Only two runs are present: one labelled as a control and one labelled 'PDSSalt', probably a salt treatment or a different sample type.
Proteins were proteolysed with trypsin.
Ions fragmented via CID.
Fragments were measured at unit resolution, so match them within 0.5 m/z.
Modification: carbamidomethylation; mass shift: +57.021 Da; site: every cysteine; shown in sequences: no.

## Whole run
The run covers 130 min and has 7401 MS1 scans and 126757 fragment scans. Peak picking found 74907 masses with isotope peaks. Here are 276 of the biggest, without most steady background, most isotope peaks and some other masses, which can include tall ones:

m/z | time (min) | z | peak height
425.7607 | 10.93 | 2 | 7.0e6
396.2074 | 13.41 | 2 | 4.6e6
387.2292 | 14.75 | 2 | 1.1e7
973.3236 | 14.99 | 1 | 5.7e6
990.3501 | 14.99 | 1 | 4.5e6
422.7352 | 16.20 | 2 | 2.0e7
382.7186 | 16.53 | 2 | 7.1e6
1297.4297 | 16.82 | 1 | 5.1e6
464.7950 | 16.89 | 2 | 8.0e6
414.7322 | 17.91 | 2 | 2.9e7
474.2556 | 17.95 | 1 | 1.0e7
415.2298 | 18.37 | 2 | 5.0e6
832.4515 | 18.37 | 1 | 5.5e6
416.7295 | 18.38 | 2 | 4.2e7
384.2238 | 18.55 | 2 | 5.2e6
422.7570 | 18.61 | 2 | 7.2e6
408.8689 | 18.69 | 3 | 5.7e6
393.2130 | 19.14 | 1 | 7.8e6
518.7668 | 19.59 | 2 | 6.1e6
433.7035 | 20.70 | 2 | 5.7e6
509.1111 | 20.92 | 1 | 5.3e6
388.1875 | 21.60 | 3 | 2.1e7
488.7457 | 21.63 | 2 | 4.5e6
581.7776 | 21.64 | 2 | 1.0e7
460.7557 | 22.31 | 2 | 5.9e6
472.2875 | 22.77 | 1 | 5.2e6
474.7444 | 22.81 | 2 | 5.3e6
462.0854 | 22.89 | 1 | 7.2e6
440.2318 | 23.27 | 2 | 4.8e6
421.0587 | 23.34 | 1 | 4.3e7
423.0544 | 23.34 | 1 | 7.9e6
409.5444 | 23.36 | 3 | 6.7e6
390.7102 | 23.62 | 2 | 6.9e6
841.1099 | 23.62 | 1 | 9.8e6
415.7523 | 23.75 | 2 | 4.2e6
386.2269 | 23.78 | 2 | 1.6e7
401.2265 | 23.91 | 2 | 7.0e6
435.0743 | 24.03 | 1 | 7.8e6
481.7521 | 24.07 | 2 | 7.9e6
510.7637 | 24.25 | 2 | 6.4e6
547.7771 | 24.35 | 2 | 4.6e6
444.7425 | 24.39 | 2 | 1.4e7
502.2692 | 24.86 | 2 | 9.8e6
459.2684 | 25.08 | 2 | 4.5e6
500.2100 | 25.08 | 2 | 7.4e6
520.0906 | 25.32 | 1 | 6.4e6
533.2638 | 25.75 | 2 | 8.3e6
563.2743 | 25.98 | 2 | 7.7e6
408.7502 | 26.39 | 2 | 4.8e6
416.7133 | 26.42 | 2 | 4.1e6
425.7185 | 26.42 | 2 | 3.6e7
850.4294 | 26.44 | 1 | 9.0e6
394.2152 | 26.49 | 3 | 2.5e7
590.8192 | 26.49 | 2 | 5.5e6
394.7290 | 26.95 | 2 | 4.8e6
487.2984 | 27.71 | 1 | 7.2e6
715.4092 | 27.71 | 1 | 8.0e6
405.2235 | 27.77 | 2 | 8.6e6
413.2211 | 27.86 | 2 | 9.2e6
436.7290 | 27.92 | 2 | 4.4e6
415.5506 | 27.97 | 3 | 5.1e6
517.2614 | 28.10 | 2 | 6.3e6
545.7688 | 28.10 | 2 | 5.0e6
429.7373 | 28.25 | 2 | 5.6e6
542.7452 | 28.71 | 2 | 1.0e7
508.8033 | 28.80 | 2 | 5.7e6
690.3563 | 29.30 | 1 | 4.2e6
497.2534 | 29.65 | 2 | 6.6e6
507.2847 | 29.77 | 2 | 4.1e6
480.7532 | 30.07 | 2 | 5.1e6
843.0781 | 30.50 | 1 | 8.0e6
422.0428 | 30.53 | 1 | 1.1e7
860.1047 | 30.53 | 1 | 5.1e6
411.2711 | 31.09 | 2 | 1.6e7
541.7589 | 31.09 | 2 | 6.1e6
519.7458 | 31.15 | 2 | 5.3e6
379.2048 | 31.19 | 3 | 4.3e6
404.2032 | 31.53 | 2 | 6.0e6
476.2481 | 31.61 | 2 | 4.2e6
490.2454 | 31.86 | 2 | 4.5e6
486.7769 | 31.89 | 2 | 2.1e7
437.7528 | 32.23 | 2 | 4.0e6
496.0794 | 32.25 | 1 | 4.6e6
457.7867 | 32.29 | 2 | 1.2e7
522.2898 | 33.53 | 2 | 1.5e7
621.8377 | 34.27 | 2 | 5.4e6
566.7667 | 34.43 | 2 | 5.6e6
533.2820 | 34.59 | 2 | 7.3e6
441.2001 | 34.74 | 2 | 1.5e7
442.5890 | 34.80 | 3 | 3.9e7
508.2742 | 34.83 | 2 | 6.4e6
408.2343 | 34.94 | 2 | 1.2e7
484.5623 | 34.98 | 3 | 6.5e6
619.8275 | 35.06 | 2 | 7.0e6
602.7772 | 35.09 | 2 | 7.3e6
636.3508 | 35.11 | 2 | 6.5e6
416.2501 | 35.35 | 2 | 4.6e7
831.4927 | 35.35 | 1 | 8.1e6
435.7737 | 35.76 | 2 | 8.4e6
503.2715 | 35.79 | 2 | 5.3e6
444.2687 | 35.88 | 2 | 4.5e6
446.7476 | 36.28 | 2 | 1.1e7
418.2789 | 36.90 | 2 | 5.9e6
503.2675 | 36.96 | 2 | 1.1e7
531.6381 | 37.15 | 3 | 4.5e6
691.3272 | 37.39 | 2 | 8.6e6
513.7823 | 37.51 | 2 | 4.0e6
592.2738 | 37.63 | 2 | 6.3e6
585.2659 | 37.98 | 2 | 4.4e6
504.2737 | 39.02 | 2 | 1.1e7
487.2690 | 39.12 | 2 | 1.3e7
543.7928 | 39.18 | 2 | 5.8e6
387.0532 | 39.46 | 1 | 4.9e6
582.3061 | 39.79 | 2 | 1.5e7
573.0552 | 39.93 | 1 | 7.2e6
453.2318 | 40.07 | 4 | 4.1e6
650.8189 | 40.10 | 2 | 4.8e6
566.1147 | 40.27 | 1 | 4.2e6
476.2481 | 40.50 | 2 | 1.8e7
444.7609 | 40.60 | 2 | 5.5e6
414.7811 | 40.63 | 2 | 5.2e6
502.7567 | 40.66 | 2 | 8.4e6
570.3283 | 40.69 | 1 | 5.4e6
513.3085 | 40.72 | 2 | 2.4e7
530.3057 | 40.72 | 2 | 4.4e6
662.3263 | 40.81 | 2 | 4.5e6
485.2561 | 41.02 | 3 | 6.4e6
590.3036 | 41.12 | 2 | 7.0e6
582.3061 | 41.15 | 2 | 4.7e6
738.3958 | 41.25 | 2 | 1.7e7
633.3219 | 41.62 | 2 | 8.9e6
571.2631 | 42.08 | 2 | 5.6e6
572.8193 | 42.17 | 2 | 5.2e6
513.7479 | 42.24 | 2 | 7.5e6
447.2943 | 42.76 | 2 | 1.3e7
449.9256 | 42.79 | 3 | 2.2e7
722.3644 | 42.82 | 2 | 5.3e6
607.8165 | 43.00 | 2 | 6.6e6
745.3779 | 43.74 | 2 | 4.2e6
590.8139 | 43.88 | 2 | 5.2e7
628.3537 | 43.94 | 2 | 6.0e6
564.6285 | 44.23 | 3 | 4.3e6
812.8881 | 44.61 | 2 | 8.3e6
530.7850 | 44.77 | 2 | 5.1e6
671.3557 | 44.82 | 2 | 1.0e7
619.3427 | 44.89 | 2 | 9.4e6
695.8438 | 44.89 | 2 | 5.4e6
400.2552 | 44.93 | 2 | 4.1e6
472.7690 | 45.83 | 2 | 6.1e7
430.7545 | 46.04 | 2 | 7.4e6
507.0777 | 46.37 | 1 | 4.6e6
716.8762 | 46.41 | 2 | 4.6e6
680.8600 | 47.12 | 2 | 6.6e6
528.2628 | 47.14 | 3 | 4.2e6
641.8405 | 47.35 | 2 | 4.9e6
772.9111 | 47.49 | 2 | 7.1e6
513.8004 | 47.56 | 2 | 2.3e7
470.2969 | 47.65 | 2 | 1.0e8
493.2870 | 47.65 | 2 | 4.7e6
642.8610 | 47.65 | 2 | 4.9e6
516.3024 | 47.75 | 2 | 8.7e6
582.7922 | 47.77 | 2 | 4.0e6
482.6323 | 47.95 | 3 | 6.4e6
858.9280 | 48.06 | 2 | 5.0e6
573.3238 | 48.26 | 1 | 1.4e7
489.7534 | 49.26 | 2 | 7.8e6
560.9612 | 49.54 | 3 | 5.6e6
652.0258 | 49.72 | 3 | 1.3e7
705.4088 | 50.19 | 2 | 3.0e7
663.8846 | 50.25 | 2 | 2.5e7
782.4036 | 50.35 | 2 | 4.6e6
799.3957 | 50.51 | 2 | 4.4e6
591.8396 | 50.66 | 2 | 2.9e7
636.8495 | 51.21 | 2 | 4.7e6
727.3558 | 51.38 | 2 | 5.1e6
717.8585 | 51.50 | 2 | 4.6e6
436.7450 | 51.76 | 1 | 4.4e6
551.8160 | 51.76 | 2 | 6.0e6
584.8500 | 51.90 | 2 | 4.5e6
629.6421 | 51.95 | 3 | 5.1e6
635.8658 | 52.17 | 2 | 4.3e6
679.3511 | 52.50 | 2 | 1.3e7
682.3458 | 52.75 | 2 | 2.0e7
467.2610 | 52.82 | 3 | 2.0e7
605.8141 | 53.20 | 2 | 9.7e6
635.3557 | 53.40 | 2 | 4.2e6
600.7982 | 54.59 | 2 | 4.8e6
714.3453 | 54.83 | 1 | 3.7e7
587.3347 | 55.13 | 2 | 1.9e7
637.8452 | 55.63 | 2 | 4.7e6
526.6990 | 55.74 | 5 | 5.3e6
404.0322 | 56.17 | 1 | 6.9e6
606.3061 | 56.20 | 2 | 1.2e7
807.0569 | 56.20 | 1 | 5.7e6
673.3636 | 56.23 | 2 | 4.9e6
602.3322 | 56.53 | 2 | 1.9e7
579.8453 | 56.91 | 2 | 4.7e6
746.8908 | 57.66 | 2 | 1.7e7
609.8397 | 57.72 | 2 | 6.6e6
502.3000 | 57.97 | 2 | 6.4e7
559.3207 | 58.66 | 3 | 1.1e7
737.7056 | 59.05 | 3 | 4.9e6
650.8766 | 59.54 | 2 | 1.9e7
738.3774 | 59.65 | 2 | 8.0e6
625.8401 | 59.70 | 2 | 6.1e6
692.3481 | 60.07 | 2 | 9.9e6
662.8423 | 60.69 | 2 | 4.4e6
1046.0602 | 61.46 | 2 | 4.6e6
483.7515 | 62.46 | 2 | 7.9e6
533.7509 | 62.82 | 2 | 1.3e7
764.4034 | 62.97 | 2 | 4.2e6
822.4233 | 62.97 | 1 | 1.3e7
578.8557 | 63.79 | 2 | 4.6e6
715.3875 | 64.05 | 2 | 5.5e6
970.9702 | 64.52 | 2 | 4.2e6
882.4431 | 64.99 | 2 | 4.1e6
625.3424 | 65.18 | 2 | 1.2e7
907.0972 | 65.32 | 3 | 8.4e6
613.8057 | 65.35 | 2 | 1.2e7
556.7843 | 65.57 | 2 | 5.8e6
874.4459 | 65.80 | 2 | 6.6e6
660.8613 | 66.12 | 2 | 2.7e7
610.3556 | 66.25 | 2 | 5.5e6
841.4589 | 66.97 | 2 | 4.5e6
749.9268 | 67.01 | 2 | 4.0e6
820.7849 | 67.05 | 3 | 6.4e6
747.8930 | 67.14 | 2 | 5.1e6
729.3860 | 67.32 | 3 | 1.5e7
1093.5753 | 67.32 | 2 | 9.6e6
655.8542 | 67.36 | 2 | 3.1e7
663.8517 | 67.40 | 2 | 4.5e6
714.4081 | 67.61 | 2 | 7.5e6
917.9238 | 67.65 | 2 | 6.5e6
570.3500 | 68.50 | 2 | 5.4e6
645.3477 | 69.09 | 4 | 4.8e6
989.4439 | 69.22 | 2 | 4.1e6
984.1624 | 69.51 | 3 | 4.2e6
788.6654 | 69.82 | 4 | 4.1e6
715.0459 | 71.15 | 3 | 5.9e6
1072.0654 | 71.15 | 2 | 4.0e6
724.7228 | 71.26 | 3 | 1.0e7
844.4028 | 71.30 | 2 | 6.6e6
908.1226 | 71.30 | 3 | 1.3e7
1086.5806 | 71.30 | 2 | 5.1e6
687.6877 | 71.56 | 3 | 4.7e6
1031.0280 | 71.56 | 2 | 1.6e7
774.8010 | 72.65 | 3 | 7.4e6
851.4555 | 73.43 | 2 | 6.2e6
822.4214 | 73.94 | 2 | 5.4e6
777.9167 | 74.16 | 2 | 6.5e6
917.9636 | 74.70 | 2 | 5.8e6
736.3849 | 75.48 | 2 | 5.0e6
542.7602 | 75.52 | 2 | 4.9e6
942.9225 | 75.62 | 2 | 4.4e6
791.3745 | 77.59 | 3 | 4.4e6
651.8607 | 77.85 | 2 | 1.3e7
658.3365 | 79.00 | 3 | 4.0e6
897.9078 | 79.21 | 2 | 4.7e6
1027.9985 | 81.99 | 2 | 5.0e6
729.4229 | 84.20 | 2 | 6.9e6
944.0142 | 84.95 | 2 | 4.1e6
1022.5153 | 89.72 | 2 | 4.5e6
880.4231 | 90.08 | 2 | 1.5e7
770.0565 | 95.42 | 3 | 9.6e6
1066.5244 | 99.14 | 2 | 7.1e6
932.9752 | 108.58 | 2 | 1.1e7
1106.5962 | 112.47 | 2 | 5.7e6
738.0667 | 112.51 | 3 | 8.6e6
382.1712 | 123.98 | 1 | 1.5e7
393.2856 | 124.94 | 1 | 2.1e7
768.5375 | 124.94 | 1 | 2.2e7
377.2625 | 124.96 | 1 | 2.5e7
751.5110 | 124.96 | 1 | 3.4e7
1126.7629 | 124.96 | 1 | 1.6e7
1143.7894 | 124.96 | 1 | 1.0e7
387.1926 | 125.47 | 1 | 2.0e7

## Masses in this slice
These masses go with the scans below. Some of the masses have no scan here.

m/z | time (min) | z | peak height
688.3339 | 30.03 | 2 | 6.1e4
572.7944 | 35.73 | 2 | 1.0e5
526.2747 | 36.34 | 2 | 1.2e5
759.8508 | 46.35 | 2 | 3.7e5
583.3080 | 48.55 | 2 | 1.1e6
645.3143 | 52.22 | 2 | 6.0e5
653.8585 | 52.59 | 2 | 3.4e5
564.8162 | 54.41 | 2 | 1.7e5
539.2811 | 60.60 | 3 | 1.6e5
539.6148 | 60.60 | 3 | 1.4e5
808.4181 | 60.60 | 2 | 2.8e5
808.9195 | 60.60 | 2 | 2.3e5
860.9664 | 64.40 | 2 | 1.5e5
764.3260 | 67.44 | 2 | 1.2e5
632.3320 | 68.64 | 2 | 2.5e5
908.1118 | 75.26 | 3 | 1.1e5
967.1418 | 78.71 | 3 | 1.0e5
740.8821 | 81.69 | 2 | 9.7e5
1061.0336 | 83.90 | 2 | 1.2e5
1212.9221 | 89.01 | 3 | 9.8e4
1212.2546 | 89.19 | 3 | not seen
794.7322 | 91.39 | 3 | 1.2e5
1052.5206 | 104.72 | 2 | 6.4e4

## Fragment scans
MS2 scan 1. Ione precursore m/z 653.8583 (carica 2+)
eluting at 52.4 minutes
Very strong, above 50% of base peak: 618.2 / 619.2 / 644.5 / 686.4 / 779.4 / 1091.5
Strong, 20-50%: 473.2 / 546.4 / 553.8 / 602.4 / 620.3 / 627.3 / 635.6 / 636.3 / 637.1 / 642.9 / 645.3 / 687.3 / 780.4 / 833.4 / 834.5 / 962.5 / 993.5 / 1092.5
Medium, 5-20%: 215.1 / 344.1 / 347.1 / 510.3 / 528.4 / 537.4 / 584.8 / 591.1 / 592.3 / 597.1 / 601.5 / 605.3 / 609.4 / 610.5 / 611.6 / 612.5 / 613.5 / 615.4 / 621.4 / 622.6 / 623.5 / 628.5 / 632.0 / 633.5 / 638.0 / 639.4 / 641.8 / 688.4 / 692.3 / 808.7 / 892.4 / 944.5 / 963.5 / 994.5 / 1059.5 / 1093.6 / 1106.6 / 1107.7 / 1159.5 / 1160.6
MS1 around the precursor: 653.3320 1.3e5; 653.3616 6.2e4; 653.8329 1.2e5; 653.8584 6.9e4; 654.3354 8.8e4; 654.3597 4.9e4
Likeliest peptide: SLITLSTEVDTK (prob. 0.99)
Interpreted peaks: y5 at 591.1; y6 at 692.3; y7 at 779.4; y8 at 892.4; y9 at 993.5; y10 at 1106.6; y10++ at 553.8; y11++ at 610.5; b5 at 528.4; b6 at 615.4; b9 at 944.5; b10 at 1059.5; b11 at 1160.6; b5-H2O at 510.3; precursor-H2O++ at 644.5; y7 iso1 at 780.4; y9 iso1 at 994.5; y10 iso1 at 1107.7

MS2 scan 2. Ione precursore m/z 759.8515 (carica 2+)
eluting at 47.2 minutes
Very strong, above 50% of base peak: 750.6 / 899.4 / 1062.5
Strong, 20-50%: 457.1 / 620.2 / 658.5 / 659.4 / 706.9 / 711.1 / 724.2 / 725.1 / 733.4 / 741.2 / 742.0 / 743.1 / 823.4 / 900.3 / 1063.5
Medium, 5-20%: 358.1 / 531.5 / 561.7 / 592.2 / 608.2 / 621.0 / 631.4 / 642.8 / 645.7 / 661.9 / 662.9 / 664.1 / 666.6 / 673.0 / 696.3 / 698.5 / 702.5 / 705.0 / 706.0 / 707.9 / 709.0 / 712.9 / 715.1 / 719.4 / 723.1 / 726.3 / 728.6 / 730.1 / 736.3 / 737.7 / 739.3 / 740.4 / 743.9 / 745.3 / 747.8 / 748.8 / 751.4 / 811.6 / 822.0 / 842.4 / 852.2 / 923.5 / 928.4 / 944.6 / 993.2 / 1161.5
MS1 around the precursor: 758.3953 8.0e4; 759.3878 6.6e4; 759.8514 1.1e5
Likeliest peptide: LDEVYGSFEASSSK (prob. 0.90)
Interpreted peaks: y6 at 608.2; y8 at 842.4; y9 at 899.4; y10 at 1062.5; y11 at 1161.5; b3 at 358.1; b4 at 457.1; b5 at 620.2; b6-H2O at 659.4; a5 at 592.2; precursor-H2O++ at 750.6; b5 iso1 at 621.0; y9 iso1 at 900.3; y10 iso1 at 1063.5

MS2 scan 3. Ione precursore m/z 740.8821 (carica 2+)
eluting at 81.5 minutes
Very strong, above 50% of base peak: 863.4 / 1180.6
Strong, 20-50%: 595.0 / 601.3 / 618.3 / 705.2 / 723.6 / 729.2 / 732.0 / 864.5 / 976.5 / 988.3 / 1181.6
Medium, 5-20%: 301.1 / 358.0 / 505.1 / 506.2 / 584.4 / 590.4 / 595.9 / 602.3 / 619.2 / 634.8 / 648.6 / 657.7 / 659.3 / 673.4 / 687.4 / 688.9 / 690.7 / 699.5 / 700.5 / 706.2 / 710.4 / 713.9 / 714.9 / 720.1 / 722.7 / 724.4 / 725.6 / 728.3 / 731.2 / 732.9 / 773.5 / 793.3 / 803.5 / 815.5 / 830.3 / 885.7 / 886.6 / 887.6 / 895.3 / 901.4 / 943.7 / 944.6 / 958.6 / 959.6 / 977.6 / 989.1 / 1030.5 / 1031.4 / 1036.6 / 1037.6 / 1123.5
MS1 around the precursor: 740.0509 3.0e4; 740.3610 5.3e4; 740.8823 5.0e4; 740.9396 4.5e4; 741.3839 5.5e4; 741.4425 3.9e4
Likeliest peptide: NWGFLPLFGGGSTK (prob. 0.90)
Interpreted peaks: y6 at 506.2; y9 at 863.4; y10 at 976.5; y11 at 1123.5; y12 at 1180.6; b2 at 301.1; b3 at 358.0; b4 at 505.1; b5 at 618.3; b5-NH3 at 601.3; precursor-H2O++ at 732.0; b5-NH3 iso1 at 602.3; b5 iso1 at 619.2; y9 iso1 at 864.5; y10 iso1 at 977.6; y12 iso1 at 1181.6

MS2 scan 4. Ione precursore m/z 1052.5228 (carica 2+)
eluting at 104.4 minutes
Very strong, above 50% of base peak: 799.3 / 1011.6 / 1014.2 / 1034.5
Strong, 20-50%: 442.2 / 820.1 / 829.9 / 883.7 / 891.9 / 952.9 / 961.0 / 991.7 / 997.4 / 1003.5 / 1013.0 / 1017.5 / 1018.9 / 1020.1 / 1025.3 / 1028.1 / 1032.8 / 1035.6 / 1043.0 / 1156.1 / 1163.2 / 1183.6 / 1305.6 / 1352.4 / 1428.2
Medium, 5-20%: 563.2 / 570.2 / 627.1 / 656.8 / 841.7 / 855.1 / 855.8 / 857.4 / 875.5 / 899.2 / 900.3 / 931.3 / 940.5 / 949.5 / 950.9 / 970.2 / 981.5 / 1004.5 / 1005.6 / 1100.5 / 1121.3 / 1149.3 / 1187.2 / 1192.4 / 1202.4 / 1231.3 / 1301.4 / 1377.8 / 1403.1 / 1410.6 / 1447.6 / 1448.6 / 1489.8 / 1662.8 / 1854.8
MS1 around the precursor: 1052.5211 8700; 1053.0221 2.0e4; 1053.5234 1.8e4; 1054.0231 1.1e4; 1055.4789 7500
Likeliest peptide: (-17.03)-QLIGPAMYFGLMGDGQPIGR (prob. 0.99)
Interpreted peaks: y4 at 442.2; y5 at 570.2; y6 at 627.1; y8 at 799.3; y11 at 1100.5; y13 at 1410.6; y17++ at 883.7; y18++ at 940.5; b6 at 563.2; b8 at 857.4; b12 at 1305.6; b16 at 1662.8; b18-H2O at 1854.8

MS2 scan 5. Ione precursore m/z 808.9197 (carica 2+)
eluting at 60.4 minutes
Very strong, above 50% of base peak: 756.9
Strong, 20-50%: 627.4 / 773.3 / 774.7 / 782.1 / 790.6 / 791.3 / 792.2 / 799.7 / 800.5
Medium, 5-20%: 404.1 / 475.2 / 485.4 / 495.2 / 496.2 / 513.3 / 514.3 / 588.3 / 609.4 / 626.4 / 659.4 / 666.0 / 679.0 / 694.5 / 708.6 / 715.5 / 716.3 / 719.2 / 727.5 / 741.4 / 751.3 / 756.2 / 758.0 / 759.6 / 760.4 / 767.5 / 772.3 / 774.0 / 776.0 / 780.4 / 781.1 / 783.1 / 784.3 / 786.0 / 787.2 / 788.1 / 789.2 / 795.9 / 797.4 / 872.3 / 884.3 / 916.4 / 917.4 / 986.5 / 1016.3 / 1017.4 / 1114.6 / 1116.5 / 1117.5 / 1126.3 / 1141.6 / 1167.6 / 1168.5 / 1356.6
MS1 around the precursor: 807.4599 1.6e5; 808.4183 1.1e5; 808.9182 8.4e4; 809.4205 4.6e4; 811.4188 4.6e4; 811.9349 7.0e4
Likeliest peptide: SLEGLTVEQALADNR via the M+1 peak (prob. 0.90)
Interpreted peaks: y3 at 404.1; y4 at 475.2; y5 at 588.3; y6 at 659.4; y7 at 787.2; y8 at 916.4; y10 at 1116.5; y13++ at 708.6; b11 at 1141.6; precursor-H2O++ at 799.7; y7 iso1 at 788.1; y8 iso1 at 917.4; y10 iso1 at 1117.5

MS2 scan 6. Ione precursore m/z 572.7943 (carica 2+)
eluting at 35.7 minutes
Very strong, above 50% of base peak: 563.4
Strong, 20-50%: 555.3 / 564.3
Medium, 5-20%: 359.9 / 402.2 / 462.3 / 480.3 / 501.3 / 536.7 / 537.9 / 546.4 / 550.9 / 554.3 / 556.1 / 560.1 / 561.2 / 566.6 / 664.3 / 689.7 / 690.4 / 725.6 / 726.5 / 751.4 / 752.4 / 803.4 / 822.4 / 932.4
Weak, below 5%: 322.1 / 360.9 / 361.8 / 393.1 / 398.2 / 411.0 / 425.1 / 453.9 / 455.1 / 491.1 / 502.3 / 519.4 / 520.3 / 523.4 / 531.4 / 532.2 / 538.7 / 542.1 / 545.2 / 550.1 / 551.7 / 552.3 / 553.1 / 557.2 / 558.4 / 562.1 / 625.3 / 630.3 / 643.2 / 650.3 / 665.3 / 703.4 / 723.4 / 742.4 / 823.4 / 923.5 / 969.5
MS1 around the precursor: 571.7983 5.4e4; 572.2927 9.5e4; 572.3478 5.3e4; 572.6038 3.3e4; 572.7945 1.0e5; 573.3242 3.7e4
Likeliest peptide: GYTASYVQVR via the M+1 peak (prob. 0.99)
Interpreted peaks: y3 at 402.2; y4 at 501.3; y5 at 664.3; y6 at 751.4; y7 at 822.4; y8 at 923.5; b3 at 322.1; b4 at 393.1; b5 at 480.3; b6 at 643.2; b7 at 742.4; b9 at 969.5; b6-H2O at 625.3; y8++ or b5-H2O at 462.3; precursor-H2O++ at 563.4; y4 iso1 at 502.3; y5 iso1 at 665.3; y7 iso1 at 823.4

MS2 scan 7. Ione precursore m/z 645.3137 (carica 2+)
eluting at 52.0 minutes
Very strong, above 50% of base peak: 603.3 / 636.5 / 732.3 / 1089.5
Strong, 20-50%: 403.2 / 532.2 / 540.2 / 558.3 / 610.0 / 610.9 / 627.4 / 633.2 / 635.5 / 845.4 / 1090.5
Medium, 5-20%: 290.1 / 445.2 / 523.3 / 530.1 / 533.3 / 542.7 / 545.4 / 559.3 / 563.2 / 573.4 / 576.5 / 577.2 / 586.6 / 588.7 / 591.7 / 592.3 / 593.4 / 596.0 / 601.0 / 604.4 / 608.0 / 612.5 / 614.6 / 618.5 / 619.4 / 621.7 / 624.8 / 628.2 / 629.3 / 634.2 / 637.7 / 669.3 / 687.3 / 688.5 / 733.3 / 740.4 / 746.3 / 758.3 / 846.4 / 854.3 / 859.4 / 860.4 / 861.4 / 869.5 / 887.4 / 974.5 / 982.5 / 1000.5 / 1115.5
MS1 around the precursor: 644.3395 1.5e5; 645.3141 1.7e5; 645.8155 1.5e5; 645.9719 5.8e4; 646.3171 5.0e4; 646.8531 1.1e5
Likeliest peptide: TVDEIEAELDR (prob. 0.99)
Interpreted peaks: y2 at 290.1; y3 at 403.2; y4 at 532.2; y5 at 603.3; y6 at 732.3; y7 at 845.4; y8 at 974.5; y9 at 1089.5; y9++ at 545.4; b4 at 445.2; b5 at 558.3; b6 at 687.3; b7 at 758.3; b8 at 887.4; b9 at 1000.5; b10 at 1115.5; b5-H2O at 540.2; b6-H2O at 669.3; b7-H2O at 740.4; b8-H2O at 869.5; b9-H2O at 982.5; a8 at 859.4; precursor-H2O++ at 636.5; y4 iso1 at 533.3; b5 iso1 at 559.3; y5 iso1 at 604.4; y6 iso1 at 733.3; y7 iso1 at 846.4; y9 iso1 at 1090.5

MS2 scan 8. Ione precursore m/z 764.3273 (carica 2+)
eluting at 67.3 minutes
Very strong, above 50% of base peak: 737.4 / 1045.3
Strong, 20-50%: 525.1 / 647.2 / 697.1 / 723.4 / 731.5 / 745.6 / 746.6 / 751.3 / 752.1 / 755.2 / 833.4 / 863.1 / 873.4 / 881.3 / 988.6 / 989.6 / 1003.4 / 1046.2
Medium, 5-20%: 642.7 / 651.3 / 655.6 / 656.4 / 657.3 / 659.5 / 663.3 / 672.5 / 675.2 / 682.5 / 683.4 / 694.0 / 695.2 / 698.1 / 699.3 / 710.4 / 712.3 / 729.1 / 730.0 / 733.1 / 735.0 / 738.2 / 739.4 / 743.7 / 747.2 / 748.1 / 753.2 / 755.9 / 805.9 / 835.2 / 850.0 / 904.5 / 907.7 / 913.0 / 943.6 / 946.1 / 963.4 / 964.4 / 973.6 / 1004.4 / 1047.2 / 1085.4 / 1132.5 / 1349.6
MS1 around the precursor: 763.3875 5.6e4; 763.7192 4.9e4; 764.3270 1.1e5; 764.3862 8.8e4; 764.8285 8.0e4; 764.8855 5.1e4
Likeliest peptide: LSELGFGEAVEGCC (prob. 0.99)
Interpreted peaks: y4 at 525.1; y6 at 695.2; y8 at 881.3; y10 at 1085.4; b6 at 647.2; b8 at 833.4; b9 at 904.5; b10 at 1003.4; b11 at 1132.5; b13 at 1349.6; precursor-H2O++ at 755.2; b10 iso1 at 1004.4

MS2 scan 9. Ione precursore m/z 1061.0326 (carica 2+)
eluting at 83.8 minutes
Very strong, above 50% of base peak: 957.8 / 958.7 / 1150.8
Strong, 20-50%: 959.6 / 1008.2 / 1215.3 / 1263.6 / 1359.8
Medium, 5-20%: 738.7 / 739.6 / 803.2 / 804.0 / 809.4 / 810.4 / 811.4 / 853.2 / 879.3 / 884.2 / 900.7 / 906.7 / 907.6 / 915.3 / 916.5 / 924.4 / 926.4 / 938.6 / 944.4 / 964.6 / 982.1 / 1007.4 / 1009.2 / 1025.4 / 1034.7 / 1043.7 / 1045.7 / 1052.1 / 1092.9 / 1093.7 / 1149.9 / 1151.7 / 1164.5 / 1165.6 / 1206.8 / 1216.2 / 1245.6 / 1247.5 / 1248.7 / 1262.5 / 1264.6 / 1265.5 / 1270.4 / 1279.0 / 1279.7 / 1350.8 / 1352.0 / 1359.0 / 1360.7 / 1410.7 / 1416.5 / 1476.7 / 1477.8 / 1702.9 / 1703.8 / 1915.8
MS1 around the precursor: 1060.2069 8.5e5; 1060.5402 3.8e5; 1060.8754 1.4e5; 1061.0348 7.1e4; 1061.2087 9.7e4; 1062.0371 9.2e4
Likeliest peptide: QLIGPAMYFGLMGDGQPIGR (prob. 0.60) / IPQSNNGM(+15.99)NPGAAAEVGRPPK (prob. 0.15)
The fragments do not clearly separate these candidates.
Interpreted peaks for the first candidate: y10 at 1043.7; y12 at 1247.5; y13 at 1410.7; y17++ at 884.2; b14-H2O at 1476.7; precursor-H2O++ at 1052.1; y12 iso1 at 1248.7

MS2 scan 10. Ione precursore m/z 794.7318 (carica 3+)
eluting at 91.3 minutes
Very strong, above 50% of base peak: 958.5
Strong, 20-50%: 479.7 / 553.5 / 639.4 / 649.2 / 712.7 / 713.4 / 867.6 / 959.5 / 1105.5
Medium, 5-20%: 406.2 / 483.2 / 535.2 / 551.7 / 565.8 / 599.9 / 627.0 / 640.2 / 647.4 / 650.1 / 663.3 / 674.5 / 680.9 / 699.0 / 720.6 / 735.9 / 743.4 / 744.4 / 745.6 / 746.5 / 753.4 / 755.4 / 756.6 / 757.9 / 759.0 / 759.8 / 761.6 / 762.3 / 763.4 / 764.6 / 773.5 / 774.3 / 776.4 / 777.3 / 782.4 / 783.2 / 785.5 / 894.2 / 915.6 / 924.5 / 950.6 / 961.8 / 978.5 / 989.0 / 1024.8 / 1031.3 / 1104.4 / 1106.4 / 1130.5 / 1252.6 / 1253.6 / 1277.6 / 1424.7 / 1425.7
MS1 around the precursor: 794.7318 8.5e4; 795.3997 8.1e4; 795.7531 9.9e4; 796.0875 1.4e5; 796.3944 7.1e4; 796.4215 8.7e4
Likeliest peptide: LSDKDIVEMVFFPVINEACR (prob. 0.99)
Interpreted peaks: y3 at 406.2; y4 at 535.2; y5 at 649.2; y6 at 762.3; y8 at 958.5; y8++ at 479.7; y9 at 1105.5; y9++ at 553.5; y10 at 1252.6; y10++ at 627.0; b9 at 1031.3; b10 at 1130.5; b10++ at 565.8; b11 at 1277.6; b11++ at 639.4; b12 at 1424.7; b12++ at 712.7; b13++ at 761.6; b15++ at 867.6; b16++ at 924.5; b17++ at 989.0; b19++ at 1104.4; b7-H2O at 753.4; b16-H2O++ at 915.6; a7 at 743.4; b18++ or y17-H2O++ at 1024.8; y5 iso1 at 650.1; y6 iso1 at 763.4; y8 iso1 at 959.5; y9 iso1 at 1106.4; y10 iso1 at 1253.6; b12 iso1 at 1425.7

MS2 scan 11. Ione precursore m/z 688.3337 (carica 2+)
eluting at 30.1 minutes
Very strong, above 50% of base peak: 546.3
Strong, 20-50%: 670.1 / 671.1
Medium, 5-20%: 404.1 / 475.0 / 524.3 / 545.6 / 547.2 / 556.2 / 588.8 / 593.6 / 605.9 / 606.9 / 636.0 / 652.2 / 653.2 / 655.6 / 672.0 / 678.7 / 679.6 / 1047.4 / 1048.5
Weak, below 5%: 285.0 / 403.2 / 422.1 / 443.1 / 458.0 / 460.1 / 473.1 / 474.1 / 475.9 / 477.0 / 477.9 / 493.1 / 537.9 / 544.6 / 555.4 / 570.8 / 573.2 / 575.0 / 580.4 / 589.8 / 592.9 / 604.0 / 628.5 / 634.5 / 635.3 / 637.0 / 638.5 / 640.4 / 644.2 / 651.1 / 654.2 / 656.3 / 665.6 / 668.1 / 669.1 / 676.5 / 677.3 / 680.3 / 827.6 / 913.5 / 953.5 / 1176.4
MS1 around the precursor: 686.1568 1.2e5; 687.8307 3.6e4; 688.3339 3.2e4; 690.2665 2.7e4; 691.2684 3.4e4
Likeliest peptide: VVEPVMDNGGTEK via the M+1 peak (prob. 0.65)
Interpreted peaks: y10 at 1047.4; y11 at 1176.4; y11++ at 588.8; b5 at 524.3; precursor-H2O++ at 678.7

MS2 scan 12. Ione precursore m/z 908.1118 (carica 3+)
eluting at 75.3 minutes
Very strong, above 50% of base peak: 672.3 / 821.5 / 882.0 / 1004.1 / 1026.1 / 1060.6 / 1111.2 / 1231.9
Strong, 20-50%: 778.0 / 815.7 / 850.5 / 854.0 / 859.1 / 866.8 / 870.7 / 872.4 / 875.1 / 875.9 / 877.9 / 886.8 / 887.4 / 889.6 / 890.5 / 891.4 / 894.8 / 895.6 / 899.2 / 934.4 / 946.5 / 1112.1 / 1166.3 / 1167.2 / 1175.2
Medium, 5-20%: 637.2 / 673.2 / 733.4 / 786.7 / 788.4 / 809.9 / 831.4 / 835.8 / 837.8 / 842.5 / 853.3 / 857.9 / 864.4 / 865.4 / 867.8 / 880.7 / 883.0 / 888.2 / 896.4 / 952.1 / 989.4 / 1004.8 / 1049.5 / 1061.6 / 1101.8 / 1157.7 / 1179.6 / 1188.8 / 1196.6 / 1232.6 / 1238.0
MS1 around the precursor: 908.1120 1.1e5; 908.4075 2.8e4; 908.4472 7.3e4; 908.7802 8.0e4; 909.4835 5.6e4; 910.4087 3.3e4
Likeliest peptide: LFIQTIDADHEDKFDFDPLDVTK (prob. 0.99)
Interpreted peaks: y6 at 672.3; y8 at 934.4; y9 at 1049.5; y10 at 1196.6; y16++ at 946.5; y17++ at 1004.1; y18++ at 1060.6; y19++ at 1111.2; y20++ at 1175.2; y21++ at 1231.9; y21+++ at 821.5; y22+++ at 870.7; b7 at 831.4; b14++ at 837.8; b17++ at 1026.1; b20++ at 1188.8; b21++ at 1238.0; y10-NH3 or b20-H2O++ at 1179.6; y6 iso1 at 673.2

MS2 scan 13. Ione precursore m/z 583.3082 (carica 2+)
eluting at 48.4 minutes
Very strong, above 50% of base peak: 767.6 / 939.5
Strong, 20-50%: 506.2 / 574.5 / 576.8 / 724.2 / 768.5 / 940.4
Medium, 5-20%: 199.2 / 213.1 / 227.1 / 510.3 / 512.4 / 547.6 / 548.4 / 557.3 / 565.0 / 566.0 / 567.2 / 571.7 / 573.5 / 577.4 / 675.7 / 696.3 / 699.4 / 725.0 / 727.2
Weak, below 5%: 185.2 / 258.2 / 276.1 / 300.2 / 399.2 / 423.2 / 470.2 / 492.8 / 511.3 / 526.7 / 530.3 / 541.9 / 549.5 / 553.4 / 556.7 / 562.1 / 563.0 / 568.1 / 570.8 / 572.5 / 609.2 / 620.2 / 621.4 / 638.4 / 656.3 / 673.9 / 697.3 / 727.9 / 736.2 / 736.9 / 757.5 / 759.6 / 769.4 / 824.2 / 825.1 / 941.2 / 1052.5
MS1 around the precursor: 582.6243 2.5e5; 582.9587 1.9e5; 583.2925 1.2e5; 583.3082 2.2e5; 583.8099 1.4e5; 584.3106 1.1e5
Likeliest peptide: LLGDASVSFEK (prob. 0.99)
Interpreted peaks: y2 at 276.1; y3 at 423.2; y4 at 510.3; y5 at 609.2; y6 at 696.3; y7 at 767.6; y9 at 939.5; y10 at 1052.5; b2 at 227.1; b4 at 399.2; b6 at 557.3; b7 at 656.3; y2-H2O at 258.2; b7-H2O at 638.4; a2 at 199.2; precursor-H2O++ at 574.5; y4 iso1 at 511.3; y6 iso1 at 697.3; y7 iso1 at 768.5; y9 iso1 at 940.4

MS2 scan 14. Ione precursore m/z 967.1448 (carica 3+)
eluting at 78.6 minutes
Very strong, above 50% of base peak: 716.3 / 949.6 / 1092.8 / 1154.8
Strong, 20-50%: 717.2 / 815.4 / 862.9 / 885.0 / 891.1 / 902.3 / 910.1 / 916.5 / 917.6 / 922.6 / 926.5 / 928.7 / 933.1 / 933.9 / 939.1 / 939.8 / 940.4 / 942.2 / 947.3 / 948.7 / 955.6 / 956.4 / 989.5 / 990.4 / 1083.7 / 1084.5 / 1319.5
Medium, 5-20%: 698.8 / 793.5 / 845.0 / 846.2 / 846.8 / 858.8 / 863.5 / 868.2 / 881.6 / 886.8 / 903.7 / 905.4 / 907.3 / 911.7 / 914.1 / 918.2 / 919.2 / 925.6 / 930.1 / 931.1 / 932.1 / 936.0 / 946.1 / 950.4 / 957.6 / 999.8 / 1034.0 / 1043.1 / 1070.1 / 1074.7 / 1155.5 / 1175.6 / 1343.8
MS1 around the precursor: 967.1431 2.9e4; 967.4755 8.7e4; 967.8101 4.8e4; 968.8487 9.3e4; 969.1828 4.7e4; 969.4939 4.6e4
Likeliest peptide: VYSLEPSNIHDVIEQWSSVPVESER (prob. 0.90)
Interpreted peaks: y6 at 716.3; y7 at 815.4; y8 at 902.3; y9 at 989.5; y10 at 1175.6; y16++ at 948.7; y20++ at 1154.8; y23++ at 1319.5; b15++ at 862.9; b18++ at 1043.1; b19++ at 1092.8; b19-H2O++ at 1083.7; y6 iso1 at 717.2; y9 iso1 at 990.4

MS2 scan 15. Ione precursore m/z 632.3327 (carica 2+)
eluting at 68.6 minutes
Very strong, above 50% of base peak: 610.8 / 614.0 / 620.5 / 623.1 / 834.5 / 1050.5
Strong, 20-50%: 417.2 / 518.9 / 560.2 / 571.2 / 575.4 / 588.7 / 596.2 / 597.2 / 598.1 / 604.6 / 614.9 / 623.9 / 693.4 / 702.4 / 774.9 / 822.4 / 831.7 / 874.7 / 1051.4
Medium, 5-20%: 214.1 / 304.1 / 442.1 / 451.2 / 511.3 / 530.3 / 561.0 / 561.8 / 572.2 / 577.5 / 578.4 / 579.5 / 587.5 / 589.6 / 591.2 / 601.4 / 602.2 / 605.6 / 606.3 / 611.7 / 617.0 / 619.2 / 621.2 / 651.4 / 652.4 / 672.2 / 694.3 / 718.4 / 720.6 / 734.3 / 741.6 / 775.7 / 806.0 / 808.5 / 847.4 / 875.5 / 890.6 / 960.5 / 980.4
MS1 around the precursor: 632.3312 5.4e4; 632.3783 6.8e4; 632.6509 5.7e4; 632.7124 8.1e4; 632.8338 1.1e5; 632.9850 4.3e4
Likeliest peptide: NVDLEYLLER (prob. 0.99)
Interpreted peaks: y2 at 304.1; y3 at 417.2; y4 at 530.3; y5 at 693.4; y6 at 822.4; y8 at 1050.5; y9++ at 575.4; b2 at 214.1; b4 at 442.1; b5 at 571.2; b6 at 734.3; b7 at 847.4; b8 at 960.5; precursor-H2O++ at 623.1; b5 iso1 at 572.2; y5 iso1 at 694.3; y8 iso1 at 1051.4

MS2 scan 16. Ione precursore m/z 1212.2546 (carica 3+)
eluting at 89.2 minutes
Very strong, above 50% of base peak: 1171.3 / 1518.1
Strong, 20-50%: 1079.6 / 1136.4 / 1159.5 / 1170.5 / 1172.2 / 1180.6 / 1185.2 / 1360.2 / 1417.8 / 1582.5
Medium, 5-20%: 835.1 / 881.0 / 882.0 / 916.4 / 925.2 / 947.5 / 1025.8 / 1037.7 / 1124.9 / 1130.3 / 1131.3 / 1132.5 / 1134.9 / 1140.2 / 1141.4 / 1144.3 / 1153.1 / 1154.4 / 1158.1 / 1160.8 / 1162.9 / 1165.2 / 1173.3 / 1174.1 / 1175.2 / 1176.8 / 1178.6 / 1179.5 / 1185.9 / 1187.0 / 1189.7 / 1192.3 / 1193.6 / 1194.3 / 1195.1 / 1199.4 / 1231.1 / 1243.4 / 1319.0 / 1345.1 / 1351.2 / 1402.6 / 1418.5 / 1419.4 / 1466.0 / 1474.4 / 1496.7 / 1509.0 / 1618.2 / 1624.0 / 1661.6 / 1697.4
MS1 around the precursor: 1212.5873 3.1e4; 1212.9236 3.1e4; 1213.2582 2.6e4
Likeliest peptide: ELASAESLDSFTLIYTNILEHQPDCPSEVVEK (prob. 0.90)
Interpreted peaks: y10 at 1159.5; y18++ at 1079.6; y19++ at 1136.4; y21++ at 1243.4; y23++ at 1360.2; y24++ at 1417.8; y25++ at 1474.4; y26++ at 1518.1; y27++ at 1582.5; y28++ at 1618.2; y29++ at 1661.6; b9 at 916.4; b24++ at 1345.1; y23-H2O++ at 1351.2; y8 or y16++ at 947.5

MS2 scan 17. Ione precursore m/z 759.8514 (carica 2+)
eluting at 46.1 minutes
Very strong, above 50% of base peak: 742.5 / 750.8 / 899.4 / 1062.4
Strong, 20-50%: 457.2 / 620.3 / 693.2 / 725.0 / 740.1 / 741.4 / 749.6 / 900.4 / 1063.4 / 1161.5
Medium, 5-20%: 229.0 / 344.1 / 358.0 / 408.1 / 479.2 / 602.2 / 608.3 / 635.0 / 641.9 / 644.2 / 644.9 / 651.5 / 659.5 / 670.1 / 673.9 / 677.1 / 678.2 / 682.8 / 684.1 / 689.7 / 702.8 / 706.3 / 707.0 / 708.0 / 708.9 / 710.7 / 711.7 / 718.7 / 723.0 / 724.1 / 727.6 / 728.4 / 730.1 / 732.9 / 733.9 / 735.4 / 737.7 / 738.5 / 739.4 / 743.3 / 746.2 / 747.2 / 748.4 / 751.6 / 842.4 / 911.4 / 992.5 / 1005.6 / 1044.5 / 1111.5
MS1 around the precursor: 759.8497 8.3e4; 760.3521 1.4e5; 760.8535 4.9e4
Same precursor as scan 2. Recurring here: that scan's b3, b4, b5, y6, y8, y9, y10 and y11.
Likeliest peptide: LDEVYGSFEASSSK (prob. 0.99)
Interpreted peaks: y4 at 408.1; y5 at 479.2; y6 at 608.3; y8 at 842.4; y9 at 899.4; y10 at 1062.4; y11 at 1161.5; b2 at 229.0; b3 at 358.0; b4 at 457.2; b5 at 620.3; b8 at 911.4; b10 at 1111.5; y10-H2O at 1044.5; b5-H2O at 602.2; precursor-H2O++ at 750.8; y9 iso1 at 900.4; y10 iso1 at 1063.4

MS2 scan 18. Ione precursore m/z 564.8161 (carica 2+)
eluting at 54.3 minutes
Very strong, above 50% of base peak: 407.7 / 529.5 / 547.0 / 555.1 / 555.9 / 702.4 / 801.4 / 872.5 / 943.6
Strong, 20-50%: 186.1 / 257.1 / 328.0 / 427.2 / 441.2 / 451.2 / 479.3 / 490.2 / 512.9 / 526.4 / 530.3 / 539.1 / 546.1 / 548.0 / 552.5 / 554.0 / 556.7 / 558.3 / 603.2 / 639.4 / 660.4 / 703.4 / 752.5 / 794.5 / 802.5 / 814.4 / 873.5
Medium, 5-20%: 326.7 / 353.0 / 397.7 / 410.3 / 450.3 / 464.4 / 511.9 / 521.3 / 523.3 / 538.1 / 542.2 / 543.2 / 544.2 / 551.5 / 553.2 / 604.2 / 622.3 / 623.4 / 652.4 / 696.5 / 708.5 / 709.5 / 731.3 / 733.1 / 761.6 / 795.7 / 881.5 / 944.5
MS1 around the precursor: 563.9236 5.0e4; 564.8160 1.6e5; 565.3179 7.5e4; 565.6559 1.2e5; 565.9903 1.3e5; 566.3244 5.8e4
Likeliest peptide: NAAAVVLDDLK (prob. 0.99)
Interpreted peaks: y4 at 490.2; y5 at 603.2; y6 at 702.4; y7 at 801.4; y8 at 872.5; y9 at 943.6; b2 at 186.1; b3 at 257.1; b4 at 328.0; b5 at 427.2; b6 at 526.4; b7 at 639.4; b7-NH3 at 622.3; precursor-H2O++ at 555.9; y5 iso1 at 604.2; y6 iso1 at 703.4; y7 iso1 at 802.5; y8 iso1 at 873.5; y9 iso1 at 944.5

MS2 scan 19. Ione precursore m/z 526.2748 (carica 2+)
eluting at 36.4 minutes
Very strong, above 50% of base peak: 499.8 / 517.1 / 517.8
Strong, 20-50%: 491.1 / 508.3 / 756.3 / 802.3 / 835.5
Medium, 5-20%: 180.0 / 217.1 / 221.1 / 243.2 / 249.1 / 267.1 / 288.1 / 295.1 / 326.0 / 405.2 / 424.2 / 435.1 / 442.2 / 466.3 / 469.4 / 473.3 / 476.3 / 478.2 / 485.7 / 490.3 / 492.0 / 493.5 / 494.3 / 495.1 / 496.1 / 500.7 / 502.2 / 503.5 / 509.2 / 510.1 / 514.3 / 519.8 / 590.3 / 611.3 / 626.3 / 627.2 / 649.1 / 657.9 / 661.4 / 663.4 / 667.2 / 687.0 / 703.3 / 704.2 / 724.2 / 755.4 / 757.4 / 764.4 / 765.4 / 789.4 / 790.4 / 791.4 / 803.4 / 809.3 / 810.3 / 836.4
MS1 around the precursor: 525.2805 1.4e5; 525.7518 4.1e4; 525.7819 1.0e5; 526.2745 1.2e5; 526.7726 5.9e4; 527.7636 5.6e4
Likeliest peptide: TDATNAFIAK (prob. 0.50) / TDATNAFLAK (prob. 0.50)
The I/L forms fit the peaks equally well.
Interpreted peaks for the first candidate: y4 at 478.2; y6 at 663.4; y7 at 764.4; y8 at 835.5; b2 at 217.1; b3 at 288.1; b7-H2O at 703.3; precursor-H2O++ at 517.1; y7 iso1 at 765.4; y8 iso1 at 836.4

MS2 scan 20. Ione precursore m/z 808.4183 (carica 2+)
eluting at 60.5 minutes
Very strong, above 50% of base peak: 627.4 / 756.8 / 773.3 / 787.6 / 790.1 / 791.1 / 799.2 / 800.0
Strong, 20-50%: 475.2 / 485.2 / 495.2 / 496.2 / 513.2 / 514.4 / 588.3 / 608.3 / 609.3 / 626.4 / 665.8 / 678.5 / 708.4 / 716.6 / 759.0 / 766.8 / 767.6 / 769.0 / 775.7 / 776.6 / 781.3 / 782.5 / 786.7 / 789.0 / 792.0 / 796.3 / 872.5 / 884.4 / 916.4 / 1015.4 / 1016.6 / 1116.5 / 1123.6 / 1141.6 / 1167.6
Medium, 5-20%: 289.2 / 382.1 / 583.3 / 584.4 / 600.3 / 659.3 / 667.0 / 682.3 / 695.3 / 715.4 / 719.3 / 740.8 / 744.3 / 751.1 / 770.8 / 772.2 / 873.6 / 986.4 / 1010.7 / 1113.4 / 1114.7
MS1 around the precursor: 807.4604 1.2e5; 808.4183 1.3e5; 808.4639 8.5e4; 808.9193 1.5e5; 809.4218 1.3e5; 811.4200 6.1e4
Likeliest peptide: SLEGLTVEQALADNR (prob. 0.99)
Interpreted peaks: y2 at 289.2; y4 at 475.2; y5 at 588.3; y6 at 659.3; y8 at 916.4; y9 at 1015.4; y10 at 1116.5; y13++ at 708.4; b11 at 1141.6; b6-H2O at 583.3; b7-H2O at 682.3; b11-H2O at 1123.6; precursor-H2O++ at 799.2; y9 iso1 at 1016.6

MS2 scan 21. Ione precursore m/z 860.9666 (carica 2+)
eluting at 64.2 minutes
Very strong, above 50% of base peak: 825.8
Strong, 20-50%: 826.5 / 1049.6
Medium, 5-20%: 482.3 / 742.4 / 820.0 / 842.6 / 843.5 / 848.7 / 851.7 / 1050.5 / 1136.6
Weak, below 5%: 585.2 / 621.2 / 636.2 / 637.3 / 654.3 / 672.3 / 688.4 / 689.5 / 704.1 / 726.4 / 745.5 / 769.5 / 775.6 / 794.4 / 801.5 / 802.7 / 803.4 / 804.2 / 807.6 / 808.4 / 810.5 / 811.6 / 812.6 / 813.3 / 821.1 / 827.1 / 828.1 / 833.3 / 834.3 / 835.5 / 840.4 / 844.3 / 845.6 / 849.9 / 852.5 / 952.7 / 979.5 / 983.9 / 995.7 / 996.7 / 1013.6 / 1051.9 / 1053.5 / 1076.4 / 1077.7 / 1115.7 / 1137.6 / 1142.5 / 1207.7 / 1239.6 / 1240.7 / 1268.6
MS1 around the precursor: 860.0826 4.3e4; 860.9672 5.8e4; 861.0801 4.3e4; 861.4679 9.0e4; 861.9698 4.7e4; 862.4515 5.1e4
Likeliest peptide: SPESLASPPLPYPPLR (prob. 0.98)
Interpreted peaks: y4 at 482.3; y6 at 742.4; y9 at 1049.6; y10 at 1136.6; y11 at 1207.7; b7 at 672.3; b10 at 979.5; b12 at 1239.6; b7-H2O at 654.3; y9 iso1 at 1050.5; y10 iso1 at 1137.6; b12 iso1 at 1240.7

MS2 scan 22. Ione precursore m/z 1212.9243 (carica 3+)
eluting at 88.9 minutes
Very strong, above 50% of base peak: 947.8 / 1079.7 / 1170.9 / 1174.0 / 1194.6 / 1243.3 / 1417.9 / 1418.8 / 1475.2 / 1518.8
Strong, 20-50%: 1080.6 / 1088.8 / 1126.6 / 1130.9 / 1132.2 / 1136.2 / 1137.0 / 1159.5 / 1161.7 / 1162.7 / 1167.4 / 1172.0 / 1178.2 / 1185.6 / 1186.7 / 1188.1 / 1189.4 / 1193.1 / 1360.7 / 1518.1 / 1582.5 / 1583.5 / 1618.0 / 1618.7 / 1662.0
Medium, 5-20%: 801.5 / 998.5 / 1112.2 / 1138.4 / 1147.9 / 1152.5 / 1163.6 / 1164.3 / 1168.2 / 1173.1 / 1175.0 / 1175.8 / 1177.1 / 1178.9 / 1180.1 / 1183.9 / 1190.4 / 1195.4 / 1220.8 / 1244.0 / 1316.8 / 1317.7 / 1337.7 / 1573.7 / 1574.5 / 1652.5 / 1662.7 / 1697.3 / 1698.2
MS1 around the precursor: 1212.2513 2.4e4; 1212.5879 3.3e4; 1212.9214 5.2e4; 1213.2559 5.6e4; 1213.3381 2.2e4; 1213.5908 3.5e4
Likeliest peptide: ELASAESLDSFTLIYTN(+0.98)ILEHQPDCPSEVVEK via the M+1 peak (prob. 0.65) / ELASAESLDSFTLIYTNILEHQ(+0.98)PDCPSEVVEK via the M+1 peak (prob. 0.10) / ELASAESLDSFTLIYTNILEHQPDCPSEVVEK via the M+2 peak (prob. 0.10)
The extra dalton could be deamidation or an isotope peak.
Interpreted peaks for the first candidate: y10 at 1159.5; y17++ at 998.5; y20++ at 1193.1; y21++ at 1244.0; y23++ at 1360.7; y25++ at 1475.2; y26++ at 1518.1; y28++ at 1618.7; y29++ at 1662.0; y30++ at 1697.3; y30+++ at 1132.2; b8 at 801.5; y16++ or y8 at 947.8

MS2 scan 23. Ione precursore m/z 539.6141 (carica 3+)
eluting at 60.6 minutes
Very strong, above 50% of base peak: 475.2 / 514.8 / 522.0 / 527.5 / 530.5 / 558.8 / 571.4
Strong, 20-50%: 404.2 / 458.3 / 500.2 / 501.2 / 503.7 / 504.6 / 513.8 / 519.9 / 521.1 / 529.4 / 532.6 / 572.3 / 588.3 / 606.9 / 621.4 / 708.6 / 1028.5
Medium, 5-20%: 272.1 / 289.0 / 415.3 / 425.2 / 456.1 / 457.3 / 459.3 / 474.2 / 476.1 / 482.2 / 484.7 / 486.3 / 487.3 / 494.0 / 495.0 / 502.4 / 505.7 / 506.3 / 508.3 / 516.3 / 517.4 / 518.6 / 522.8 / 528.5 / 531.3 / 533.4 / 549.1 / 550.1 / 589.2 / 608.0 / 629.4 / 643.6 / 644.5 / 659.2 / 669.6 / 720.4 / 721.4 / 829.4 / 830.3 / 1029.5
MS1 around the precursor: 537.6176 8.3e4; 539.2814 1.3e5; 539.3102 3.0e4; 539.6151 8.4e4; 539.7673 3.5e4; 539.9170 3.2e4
Likeliest peptide: SLEGLTVEQALADNR via the M+1 peak (prob. 0.99)
Interpreted peaks: y3 at 404.2; y4 at 475.2; y5 at 588.3; y9++ at 508.3; y10++ at 558.8; y13++ at 708.6; b5 at 500.2; b8 at 829.4; b8++ at 415.3; b10 at 1028.5; b10++ at 514.8; b11++ at 571.4; b12++ at 606.9; y2-NH3 at 272.1; y4-H2O at 457.3; y4 iso1 at 476.1; y5 iso1 at 589.2; b8 iso1 at 830.3; b10 iso1 at 1029.5

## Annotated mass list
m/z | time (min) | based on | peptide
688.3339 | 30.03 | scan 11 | VVEPVMDNGGTEK via the M+1 peak (uncertain)
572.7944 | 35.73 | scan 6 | GYTASYVQVR via the M+1 peak
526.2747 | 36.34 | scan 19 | TDATNAFIAK (I or L uncertain)
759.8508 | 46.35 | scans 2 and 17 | LDEVYGSFEASSSK
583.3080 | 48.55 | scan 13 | LLGDASVSFEK
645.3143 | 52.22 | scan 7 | TVDEIEAELDR
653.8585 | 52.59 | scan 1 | SLITLSTEVDTK
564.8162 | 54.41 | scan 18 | NAAAVVLDDLK
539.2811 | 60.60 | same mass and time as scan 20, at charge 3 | SLEGLTVEQALADNR
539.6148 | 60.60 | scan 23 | SLEGLTVEQALADNR via the M+1 peak
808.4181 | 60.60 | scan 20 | SLEGLTVEQALADNR
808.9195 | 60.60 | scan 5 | SLEGLTVEQALADNR via the M+1 peak
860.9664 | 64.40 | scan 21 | SPESLASPPLPYPPLR
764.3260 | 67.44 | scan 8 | LSELGFGEAVEGCC
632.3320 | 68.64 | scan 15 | NVDLEYLLER
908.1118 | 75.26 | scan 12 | LFIQTIDADHEDKFDFDPLDVTK
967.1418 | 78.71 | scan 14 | VYSLEPSNIHDVIEQWSSVPVESER
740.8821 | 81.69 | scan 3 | NWGFLPLFGGGSTK
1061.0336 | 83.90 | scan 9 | QLIGPAMYFGLMGDGQPIGR (uncertain)
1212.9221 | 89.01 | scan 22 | ELASAESLDSFTLIYTN(+0.98)ILEHQPDCPSEVVEK via the M+1 peak (uncertain)
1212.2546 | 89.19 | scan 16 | ELASAESLDSFTLIYTNILEHQPDCPSEVVEK
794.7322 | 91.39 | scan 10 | LSDKDIVEMVFFPVINEACR
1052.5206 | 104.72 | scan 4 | (-17.03)-QLIGPAMYFGLMGDGQPIGR